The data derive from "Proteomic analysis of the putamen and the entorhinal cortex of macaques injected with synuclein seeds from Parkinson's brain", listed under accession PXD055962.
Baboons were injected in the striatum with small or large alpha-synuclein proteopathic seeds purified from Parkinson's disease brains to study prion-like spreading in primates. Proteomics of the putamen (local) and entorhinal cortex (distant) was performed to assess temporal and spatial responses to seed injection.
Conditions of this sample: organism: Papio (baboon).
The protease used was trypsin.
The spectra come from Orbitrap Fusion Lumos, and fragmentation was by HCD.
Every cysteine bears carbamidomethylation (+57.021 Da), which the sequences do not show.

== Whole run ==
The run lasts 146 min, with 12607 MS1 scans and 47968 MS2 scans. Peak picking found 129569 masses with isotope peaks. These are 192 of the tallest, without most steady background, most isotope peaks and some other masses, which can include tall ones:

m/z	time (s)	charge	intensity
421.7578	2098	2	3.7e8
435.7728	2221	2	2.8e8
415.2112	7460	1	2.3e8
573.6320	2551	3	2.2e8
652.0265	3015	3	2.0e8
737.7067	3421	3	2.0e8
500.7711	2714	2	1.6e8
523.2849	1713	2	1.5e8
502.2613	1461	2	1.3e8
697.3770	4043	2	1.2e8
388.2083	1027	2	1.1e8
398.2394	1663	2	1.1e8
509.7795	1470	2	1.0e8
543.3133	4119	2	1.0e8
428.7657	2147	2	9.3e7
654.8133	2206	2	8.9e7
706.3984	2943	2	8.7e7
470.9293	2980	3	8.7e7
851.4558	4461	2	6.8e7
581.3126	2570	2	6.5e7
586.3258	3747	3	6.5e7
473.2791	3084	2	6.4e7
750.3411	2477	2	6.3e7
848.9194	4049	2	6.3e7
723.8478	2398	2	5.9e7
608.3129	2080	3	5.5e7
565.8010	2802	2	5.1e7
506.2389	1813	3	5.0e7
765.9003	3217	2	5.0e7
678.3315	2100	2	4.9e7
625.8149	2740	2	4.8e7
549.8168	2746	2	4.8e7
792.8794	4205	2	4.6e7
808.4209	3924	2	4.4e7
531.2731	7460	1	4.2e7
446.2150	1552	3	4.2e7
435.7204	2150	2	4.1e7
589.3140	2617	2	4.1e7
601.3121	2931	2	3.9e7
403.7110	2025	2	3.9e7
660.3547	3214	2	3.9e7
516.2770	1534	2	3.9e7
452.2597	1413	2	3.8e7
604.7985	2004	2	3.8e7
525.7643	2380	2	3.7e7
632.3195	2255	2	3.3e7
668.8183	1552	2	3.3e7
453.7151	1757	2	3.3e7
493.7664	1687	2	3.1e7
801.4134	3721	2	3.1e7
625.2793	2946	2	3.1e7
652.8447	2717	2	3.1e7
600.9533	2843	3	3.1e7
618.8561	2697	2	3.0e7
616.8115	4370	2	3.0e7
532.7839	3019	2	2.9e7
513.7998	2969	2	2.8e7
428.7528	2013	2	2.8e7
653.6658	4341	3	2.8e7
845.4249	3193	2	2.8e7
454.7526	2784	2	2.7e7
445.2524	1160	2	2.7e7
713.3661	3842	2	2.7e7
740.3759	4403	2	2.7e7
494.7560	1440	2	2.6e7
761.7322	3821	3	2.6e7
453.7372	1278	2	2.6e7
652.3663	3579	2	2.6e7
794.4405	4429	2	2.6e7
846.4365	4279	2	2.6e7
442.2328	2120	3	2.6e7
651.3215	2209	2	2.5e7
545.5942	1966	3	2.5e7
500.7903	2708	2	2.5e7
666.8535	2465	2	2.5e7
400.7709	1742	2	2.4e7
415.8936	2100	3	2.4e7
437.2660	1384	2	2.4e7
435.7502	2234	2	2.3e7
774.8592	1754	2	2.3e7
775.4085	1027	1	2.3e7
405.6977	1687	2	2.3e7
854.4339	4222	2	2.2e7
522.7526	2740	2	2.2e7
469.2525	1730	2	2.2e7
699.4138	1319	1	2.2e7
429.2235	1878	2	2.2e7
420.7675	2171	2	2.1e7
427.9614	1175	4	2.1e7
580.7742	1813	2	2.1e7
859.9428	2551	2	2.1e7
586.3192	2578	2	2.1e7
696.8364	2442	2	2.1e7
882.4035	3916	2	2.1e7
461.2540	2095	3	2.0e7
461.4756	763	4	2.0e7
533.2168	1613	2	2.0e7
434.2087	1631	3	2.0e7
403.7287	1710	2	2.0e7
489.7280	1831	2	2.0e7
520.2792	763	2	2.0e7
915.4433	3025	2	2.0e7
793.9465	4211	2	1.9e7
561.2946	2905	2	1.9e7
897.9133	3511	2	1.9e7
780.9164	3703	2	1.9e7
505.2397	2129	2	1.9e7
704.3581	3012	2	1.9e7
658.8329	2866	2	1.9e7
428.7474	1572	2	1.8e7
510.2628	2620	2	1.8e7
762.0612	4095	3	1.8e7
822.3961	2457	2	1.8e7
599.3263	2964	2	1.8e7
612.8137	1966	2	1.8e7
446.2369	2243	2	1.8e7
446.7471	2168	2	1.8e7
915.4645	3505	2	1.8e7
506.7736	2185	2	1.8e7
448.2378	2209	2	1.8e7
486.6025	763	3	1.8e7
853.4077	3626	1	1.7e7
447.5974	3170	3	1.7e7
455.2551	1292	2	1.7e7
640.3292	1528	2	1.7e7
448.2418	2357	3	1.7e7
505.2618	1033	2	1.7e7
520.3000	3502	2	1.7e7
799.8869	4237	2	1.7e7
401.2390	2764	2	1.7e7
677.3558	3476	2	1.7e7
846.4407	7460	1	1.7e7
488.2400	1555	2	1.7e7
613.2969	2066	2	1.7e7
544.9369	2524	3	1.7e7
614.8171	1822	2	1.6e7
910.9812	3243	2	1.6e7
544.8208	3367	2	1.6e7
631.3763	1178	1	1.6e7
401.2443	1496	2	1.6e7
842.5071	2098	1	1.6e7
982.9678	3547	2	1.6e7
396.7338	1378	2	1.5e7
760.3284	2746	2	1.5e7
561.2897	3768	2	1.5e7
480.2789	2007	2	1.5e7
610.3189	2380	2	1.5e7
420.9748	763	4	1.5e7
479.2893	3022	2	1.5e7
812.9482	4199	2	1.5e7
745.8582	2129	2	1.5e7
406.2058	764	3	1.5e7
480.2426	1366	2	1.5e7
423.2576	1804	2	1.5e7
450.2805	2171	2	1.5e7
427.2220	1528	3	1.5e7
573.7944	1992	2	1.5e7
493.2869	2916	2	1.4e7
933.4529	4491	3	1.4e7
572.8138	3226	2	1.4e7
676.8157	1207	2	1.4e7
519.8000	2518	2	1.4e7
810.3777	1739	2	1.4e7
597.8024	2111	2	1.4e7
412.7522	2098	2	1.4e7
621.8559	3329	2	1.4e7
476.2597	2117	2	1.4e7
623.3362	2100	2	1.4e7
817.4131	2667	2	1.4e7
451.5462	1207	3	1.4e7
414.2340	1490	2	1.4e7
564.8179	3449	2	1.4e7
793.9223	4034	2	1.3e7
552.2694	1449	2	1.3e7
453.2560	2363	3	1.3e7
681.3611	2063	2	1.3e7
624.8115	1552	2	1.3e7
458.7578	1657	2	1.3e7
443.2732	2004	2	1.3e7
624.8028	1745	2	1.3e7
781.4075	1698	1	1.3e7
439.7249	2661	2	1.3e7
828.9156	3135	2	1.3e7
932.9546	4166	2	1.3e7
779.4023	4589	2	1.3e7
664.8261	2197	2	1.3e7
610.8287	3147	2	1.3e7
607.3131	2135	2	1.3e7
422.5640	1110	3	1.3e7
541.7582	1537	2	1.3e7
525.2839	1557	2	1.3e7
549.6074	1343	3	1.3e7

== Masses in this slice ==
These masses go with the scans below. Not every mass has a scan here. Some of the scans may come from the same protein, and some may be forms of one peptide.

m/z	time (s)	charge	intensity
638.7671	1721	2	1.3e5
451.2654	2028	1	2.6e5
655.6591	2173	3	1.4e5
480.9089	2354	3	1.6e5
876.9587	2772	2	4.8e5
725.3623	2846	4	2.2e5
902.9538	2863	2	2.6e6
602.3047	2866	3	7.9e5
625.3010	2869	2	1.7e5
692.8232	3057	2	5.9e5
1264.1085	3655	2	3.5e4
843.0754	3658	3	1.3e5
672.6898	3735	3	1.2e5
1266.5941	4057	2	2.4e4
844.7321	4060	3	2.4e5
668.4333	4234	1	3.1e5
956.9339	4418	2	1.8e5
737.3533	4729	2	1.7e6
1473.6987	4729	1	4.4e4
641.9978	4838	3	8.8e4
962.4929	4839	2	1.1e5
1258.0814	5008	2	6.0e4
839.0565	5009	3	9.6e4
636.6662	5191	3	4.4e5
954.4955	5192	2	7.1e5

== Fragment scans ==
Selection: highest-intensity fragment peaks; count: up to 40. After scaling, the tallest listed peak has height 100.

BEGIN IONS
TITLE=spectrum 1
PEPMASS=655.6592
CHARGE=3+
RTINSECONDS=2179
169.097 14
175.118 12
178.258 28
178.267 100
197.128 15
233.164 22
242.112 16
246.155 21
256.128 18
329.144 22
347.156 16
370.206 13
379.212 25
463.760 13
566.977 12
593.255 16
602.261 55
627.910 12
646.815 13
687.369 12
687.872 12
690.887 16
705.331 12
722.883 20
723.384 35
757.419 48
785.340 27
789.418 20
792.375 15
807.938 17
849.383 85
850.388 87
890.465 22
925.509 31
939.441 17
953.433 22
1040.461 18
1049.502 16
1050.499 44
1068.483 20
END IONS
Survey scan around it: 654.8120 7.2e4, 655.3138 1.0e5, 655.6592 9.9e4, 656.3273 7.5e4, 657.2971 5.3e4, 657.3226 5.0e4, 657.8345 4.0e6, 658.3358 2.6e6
Peak identities: 757.42 = y7, 925.51 = y9, 785.34 = b7, 379.21 = y7^2, 953.43 = b9, 256.13 = int PAS, 1040.46 = b10, 242.11 = int PSG, 370.21 = y7-H2O^2, 175.12 = y1
Potential peptides:
- EESRDPAPASPAPSGVEIR (very likely)
Likely also present: TSASIGSLCADAR, charge 2, m/z 654.81; its peaks: 246.16 = y2, 347.16 = b4, 705.33 = y6, 849.38 = y8, 1049.50 = y10

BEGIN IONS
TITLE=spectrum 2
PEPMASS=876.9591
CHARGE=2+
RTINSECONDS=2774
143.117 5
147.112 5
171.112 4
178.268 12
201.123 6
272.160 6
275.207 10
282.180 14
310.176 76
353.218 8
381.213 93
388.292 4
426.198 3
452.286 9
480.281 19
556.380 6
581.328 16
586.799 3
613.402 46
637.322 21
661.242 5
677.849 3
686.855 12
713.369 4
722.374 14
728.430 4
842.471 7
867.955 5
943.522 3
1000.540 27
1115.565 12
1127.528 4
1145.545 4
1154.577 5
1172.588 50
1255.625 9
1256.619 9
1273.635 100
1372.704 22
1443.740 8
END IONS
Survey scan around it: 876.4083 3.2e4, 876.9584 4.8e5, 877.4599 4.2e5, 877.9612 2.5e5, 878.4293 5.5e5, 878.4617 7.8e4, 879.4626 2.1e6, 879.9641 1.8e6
Peak identities: 1273.64 = y13, 381.21 = b4, 310.18 = b3, 1172.59 = y12, 613.40 = y6, 1000.54 = y10, 1372.70 = y14, 637.32 = y13^2, 480.28 = b5, 581.33 = b6, 722.37 = y15^2, 282.18 = a3, 1115.57 = y11, 686.86 = y14^2, 275.21 = y2, 1256.62 = y13-NH3, 1255.63 = y13-H2O, 452.29 = a5, 353.22 = a4, 1443.74 = y15, 842.47 = y8, 201.12 = int VT, 272.16 = int AVT, 556.38 = y5, 867.96 = prec-H2O^2, 147.11 = y1, 1154.58 = y12-H2O, 143.12 = int VA-CO, 388.29 = y3, 171.11 = int VA, 728.43 = y7, 713.37 = y15-H2O^2, 586.80 = y12^2, 943.52 = y9, 677.85 = y14-H2O^2
Potential peptides:
- [Gln->pyro-Glu]-QVVAVTGDGTNDGPALKK (near certain)

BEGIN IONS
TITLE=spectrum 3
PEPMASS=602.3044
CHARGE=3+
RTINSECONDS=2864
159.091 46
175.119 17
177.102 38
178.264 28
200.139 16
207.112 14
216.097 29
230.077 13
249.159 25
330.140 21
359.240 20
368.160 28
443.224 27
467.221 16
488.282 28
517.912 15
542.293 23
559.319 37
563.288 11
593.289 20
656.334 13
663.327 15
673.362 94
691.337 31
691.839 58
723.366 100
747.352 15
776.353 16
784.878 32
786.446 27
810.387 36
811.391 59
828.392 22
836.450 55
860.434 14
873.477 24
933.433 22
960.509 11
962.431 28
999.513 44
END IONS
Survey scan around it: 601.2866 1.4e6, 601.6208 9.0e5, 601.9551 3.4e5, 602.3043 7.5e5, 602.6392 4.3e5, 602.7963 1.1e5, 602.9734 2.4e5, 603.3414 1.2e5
Peak identities: 673.36 = y6, 559.32 = y5, 216.10 = b2, 488.28 = y4, 443.22 = b4, 786.45 = y7, 873.48 = y8, 542.29 = b5, 330.14 = b3, 359.24 = y3, 175.12 = y1, 656.33 = y6-NH3, 960.51 = y9
Potential peptides:
- SQNIVTDSSSLNAEAIR (near certain)

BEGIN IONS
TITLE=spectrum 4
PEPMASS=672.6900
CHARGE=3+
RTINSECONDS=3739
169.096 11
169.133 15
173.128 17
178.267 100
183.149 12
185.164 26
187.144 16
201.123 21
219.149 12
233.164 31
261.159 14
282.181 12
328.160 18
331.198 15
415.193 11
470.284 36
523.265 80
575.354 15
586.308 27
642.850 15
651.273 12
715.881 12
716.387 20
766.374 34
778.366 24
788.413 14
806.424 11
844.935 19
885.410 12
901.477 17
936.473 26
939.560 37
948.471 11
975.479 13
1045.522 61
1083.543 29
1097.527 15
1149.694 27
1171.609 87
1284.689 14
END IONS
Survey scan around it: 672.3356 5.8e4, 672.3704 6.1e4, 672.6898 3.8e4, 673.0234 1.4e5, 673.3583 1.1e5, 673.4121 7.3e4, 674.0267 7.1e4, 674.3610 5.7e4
Peak identities: none
Potential peptides: unassigned

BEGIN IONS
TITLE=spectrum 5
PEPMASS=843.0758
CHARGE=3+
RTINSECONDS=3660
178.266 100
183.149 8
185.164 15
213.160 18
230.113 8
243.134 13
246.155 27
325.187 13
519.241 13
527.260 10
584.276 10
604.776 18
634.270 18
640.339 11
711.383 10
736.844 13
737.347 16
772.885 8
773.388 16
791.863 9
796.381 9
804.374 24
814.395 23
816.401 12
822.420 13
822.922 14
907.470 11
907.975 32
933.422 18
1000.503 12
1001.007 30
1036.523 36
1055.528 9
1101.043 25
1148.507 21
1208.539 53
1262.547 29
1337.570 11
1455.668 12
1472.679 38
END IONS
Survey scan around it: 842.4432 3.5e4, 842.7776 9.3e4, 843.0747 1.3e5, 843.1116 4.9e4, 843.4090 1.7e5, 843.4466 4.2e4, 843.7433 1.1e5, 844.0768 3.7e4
Peak identities: 1472.68 = y13, 1262.55 = y11, 804.37 = y7, 814.40 = b8, 1148.51 = y10, 933.42 = y8, 634.27 = y5, 737.35 = y13^2 13C, 325.19 = int PLN, 519.24 = y4, 736.84 = y13^2, 1455.67 = y13-NH3, 796.38 = b8-H2O, 791.86 = y14-H2O^2, 1055.53 = b10, 230.11 = b2
Potential peptides:
- TQDGVALEIQPLNSQEGIDNEEK (very likely)

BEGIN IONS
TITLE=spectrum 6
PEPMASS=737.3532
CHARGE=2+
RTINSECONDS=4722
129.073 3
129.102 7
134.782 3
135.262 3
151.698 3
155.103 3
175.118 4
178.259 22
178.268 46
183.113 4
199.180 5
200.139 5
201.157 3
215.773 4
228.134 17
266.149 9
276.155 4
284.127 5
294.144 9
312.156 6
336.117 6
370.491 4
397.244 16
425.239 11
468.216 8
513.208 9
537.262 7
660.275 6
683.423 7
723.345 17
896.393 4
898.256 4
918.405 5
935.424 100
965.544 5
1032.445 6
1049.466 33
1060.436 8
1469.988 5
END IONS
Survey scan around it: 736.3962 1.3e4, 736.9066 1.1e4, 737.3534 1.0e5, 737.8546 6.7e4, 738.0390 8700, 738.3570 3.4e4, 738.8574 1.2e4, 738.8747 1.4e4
Peak identities: 935.42 = y7, 1049.47 = y8, 228.13 = int IN, 723.35 = y5, 397.24 = a4, 425.24 = b4, 513.21 = int NPDW, 294.14 = b3-H2O, 468.22 = y7^2, 537.26 = y4, 129.10 = y1-H2O, 312.16 = b3, 1032.45 = y8-NH3, 660.28 = int PDWNF, 200.14 = int IN-CO, 918.41 = y7-NH3, 276.16 = y2
Potential peptides:
- [Gln->pyro-Glu]-QSIINPDWNFEK (near certain)

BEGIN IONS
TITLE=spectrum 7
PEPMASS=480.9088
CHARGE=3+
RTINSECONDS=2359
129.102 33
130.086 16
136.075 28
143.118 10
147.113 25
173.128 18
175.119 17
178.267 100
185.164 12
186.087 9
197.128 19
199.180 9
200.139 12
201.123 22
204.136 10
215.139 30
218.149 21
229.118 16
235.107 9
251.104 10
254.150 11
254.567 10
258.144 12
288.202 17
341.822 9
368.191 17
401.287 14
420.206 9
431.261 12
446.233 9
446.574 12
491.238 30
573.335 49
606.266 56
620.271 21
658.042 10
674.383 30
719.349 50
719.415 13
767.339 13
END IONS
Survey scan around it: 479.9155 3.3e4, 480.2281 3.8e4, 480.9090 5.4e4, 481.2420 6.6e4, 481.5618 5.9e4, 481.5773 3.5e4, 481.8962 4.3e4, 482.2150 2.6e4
Peak identities: 573.34 = y5, 674.38 = y6, 620.27 = b5, 175.12 = y1, 288.20 = y2, 401.29 = y3, 767.34 = b6
Potential peptides:
- KTTCEFTGDILR (near certain)

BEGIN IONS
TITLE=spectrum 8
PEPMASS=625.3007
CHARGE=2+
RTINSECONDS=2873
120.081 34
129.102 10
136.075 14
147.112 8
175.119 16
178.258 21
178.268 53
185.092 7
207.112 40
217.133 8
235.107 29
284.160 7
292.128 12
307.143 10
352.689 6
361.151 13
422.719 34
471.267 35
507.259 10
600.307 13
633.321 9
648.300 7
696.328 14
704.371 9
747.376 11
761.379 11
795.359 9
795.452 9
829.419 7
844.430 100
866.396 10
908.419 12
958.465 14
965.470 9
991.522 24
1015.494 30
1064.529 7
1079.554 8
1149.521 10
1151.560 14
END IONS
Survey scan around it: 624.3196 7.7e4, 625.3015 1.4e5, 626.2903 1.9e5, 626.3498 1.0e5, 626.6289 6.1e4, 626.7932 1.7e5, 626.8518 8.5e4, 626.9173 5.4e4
Peak identities: 844.43 = y7, 207.11 = a2, 471.27 = y4, 120.08 = imm(F), 422.72 = y7^2, 1015.49 = y9, 235.11 = b2, 175.12 = y1, 958.47 = y8, 600.31 = y5, 292.13 = b3, 747.38 = y6
Potential peptides:
- SFGNPFEPQAR (near certain)

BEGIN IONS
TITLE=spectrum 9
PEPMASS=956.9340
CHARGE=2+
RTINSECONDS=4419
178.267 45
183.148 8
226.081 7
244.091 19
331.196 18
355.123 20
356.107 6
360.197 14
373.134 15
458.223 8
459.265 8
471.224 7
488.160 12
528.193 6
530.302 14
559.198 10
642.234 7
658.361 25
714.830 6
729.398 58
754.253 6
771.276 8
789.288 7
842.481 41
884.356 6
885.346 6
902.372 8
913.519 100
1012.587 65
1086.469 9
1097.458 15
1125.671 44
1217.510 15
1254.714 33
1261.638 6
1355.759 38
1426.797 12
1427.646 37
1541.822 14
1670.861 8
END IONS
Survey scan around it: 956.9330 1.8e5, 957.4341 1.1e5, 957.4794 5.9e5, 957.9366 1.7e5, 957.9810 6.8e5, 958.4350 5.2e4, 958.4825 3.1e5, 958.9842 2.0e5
Peak identities: 1427.65 = y12, 355.12 = b4-H2O, 331.20 = y3, 1217.51 = y10, 373.13 = b4, 1086.47 = y9, 356.11 = b4-NH3
Potential peptides:
- EAN[Deamidated]GLPLMESNYFDPSK (very likely)

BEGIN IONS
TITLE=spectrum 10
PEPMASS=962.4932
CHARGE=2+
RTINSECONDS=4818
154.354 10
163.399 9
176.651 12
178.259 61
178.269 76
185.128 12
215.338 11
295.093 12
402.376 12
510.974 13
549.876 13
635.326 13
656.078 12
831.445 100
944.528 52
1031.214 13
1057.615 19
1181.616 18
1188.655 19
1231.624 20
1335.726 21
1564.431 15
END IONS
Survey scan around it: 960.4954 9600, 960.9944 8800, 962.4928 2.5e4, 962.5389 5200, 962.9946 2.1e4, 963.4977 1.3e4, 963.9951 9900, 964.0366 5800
Peak identities: 831.45 = y8, 944.53 = y9, 1335.73 = y12, 1057.62 = y10, 1188.66 = y11, 635.33 = y6, 185.13 = b2
Potential peptides:
- LAM[Oxidation]QEFMILPVGAANFR (very likely)

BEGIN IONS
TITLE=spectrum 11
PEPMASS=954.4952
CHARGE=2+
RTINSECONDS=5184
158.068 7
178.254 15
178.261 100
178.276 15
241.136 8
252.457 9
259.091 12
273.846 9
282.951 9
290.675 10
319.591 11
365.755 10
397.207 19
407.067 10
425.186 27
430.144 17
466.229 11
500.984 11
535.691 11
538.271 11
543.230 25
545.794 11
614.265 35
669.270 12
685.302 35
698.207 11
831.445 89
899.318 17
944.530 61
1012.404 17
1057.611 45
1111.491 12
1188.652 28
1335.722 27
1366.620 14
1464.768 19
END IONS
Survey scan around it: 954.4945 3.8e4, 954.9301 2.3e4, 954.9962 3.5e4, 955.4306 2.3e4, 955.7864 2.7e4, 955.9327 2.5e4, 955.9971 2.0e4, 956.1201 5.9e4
Relative to scan 10, the neutral mass is about 16.00 Da lighter. Shared peaks include that scan's y8, y9, y10, y11 and y12.
Peak identities: 831.45 = y8, 944.53 = y9, 1057.61 = y10, 1188.65 = y11, 1335.72 = y12, 1464.77 = y13
Potential peptides:
- LAMQEFMILPVGAANFR (very likely)

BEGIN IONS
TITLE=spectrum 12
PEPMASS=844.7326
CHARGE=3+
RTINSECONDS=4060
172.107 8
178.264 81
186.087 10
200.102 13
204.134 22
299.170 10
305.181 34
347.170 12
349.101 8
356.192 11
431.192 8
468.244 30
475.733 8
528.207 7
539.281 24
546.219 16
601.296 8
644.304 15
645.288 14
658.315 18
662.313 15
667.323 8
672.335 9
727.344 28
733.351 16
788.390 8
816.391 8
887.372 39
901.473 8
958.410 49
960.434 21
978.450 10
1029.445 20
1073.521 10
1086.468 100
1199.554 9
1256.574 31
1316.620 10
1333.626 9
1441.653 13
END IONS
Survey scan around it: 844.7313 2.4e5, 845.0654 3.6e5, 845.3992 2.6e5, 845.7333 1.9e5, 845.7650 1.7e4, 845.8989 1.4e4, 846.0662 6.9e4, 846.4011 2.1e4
Peak identities: 1086.47 = y11, 958.41 = y9, 887.37 = y8, 305.18 = y3, 1256.57 = y13, 468.24 = y4, 727.34 = y7, 539.28 = y5, 204.13 = y2, 960.43 = b10-H2O, 1029.45 = y10, 733.35 = b7, 546.22 = b5-NH3, 662.31 = b6, 644.30 = b6-H2O, 645.29 = b6-NH3, 200.10 = b2, 1441.65 = y15, 347.17 = b3, 356.19 = int LGQG, 978.45 = b10, 299.17 = int LGQ, 186.09 = int GQ, 1073.52 = b11-H2O, 1333.63 = b14, 1199.55 = y12, 349.10 = int CGM, 431.19 = b4-NH3, 172.11 = a2, 816.39 = b8-H2O
Potential peptides:
- QAFTDVATGSLGQGLGAACGMAYTGK (near certain)

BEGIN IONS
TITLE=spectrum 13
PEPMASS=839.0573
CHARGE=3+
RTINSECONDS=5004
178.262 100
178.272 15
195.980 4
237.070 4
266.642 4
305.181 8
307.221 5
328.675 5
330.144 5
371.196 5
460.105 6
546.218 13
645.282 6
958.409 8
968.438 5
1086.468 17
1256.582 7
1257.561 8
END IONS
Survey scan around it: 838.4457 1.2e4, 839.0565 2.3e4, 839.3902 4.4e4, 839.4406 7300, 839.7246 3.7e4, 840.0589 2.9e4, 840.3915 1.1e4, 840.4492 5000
Compared with scan 12, the neutral mass is about 17.03 Da lighter. Recurring here: scan 12's y3, y9, y11 and y13. Shifted by that mass: scan 12's b3 to 330.14, b6 to 645.28.
Peak identities: 1086.47 = y11, 546.22 = b5, 305.18 = y3, 958.41 = y9, 1256.58 = y13, 645.28 = b6, 330.14 = b3
Potential peptides:
- [Gln->pyro-Glu]-QAFTDVATGSLGQGLGAACGMAYTGK (very likely)

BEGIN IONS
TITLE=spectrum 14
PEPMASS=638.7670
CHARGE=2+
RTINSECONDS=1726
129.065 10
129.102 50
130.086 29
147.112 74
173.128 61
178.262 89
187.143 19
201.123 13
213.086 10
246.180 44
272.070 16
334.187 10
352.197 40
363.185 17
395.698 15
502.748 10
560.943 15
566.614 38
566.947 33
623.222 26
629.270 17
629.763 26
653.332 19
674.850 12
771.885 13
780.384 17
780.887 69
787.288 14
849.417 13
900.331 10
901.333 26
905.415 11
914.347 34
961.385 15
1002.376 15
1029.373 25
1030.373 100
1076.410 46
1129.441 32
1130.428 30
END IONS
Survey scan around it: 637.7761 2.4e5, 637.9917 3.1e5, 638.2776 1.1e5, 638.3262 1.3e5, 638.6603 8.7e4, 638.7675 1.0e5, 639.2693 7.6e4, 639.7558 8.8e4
Peak identities: 147.11 = y1, 173.13 = a2, 129.10 = y1-H2O, 1076.41 = y9, 914.35 = b8, 1130.43 = b10, 130.09 = y1-NH3, 629.76 = prec-H2O^2, 363.19 = y3, 961.39 = y8, 201.12 = b2
Potential peptides:
- SIDSNPYDTDK and a sodium ion in place of a proton (+21.982 Da), position not fixed by the fragments (toss-up)

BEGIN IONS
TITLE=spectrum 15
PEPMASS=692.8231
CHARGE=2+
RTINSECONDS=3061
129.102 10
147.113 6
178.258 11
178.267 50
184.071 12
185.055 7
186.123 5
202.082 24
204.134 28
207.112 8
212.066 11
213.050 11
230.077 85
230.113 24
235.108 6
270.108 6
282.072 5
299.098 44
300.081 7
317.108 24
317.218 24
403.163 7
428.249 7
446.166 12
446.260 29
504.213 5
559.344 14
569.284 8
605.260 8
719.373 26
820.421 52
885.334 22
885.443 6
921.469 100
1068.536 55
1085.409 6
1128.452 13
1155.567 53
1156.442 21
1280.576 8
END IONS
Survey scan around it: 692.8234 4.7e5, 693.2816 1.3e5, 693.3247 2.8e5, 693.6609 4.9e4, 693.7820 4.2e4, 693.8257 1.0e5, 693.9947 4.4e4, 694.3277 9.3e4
Peak identities: 921.47 = y8, 230.08 = b2, 1068.54 = y9, 1155.57 = y10, 820.42 = y7, 299.10 = b3-H2O, 446.26 = y4, 204.13 = y2, 719.37 = y6, 317.11 = b3, 317.22 = y3, 202.08 = a2, 559.34 = y5, 446.17 = b4-H2O, 213.05 = b2-NH3, 212.07 = b2-H2O, 129.10 = y1-H2O, 207.11 = int SF-CO, 569.28 = y10-H2O^2, 403.16 = int CIE, 300.08 = b3-NH3, 428.25 = y4-H2O, 147.11 = y1, 235.11 = int SF, 186.12 = y2-H2O, 504.21 = int TCIE
Potential peptides:
- NDSFTTCIELGK (near certain)

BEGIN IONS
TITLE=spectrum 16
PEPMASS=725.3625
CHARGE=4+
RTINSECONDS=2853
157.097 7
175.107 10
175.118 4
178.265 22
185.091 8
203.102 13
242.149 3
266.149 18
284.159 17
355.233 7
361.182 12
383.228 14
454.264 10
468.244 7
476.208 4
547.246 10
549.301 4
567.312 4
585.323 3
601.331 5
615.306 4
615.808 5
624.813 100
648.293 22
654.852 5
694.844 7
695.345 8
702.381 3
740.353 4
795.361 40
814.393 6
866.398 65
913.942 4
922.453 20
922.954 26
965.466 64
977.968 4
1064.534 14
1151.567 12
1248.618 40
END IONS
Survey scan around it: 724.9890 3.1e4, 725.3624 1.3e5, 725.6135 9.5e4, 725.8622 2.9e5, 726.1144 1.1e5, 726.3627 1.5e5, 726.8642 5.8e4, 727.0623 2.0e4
Peak identities: 922.95 = y16^2 13C, 922.45 = y16^2, 814.39 = b8, 977.97 = y17-NH3^2, 913.94 = y16-NH3^2, 615.31 = y16^3
Potential peptides:
- TQDGVALEIQPLNSQEGIDNEEKDKK (toss-up)
Likely also present: TTPSVVAFTADGER, charge 2, m/z 725.86; its peaks: 175.12 = y1, 203.10 = b2, 361.18 = y3, 476.21 = y4, 547.25 = y5, 585.32 = b6, 648.29 = y6, 795.36 = y7, 866.40 = y8, 965.47 = y9, 1064.53 = y10, 1151.57 = y11, 1248.62 = y12

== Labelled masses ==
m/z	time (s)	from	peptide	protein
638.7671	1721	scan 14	SIDSNPYDTDK with a sodium ion in place of a proton (+21.982 Da); the site is not settled (only a guess)	NSF, if the peptide is right
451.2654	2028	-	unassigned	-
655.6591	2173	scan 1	EESRDPAPASPAPSGVEIR	DPYSL3
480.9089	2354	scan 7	KTTCEFTGDILR	a variant or close relative of ATP6V1B2
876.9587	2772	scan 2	[Gln->pyro-Glu]-QVVAVTGDGTNDGPALKK	ATP2B4
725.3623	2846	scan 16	TQDGVALEIQPLNSQEGIDNEEKDKK (uncertain)	ATP2B4, if the peptide is right
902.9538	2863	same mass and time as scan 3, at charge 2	SQNIVTDSSSLNAEAIR	SPTBN1
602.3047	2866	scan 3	SQNIVTDSSSLNAEAIR	SPTBN1
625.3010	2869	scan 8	SFGNPFEPQAR	CAMKK1
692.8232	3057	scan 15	NDSFTTCIELGK	SPTBN1
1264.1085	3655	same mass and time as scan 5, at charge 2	TQDGVALEIQPLNSQEGIDNEEK	ATP2B4
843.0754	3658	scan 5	TQDGVALEIQPLNSQEGIDNEEK	ATP2B4
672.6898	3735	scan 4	unassigned	-
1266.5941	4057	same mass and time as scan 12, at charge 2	QAFTDVATGSLGQGLGAACGMAYTGK	TKT
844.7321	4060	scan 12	QAFTDVATGSLGQGLGAACGMAYTGK	TKT
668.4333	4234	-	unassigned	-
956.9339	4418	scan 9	EAN[Deamidated]GLPLMESNYFDPSK	NDUFB11
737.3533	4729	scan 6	[Gln->pyro-Glu]-QSIINPDWNFEK	NSF
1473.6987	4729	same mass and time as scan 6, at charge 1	[Gln->pyro-Glu]-QSIINPDWNFEK	NSF
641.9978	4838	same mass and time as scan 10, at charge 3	LAM[Oxidation]QEFMILPVGAANFR	phosphopyruvate hydratase (A0A096MWA8)
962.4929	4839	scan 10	LAM[Oxidation]QEFMILPVGAANFR	phosphopyruvate hydratase (A0A096MWA8)
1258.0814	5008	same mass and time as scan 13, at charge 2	[Gln->pyro-Glu]-QAFTDVATGSLGQGLGAACGMAYTGK	TKT
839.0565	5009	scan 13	[Gln->pyro-Glu]-QAFTDVATGSLGQGLGAACGMAYTGK	TKT
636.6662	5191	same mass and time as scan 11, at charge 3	LAMQEFMILPVGAANFR	phosphopyruvate hydratase (A0A096MWA8)
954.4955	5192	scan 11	LAMQEFMILPVGAANFR	phosphopyruvate hydratase (A0A096MWA8)

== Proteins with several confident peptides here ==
- Scans 2 and 5: 2 peptides of Calcium-transporting ATPase (ATP2B4, A0A096MSR2, Papio anubis). These scans cover residues 315-337 and 778-795 of its 1170 residues. Scan 16 may belong here too.
- Scans 3 and 15: 2 peptides of Spectrin beta chain (SPTBN1, A0A096NAR9, Papio anubis). These scans cover residues 1548-1564 and 1964-1975 of its 2364 residues.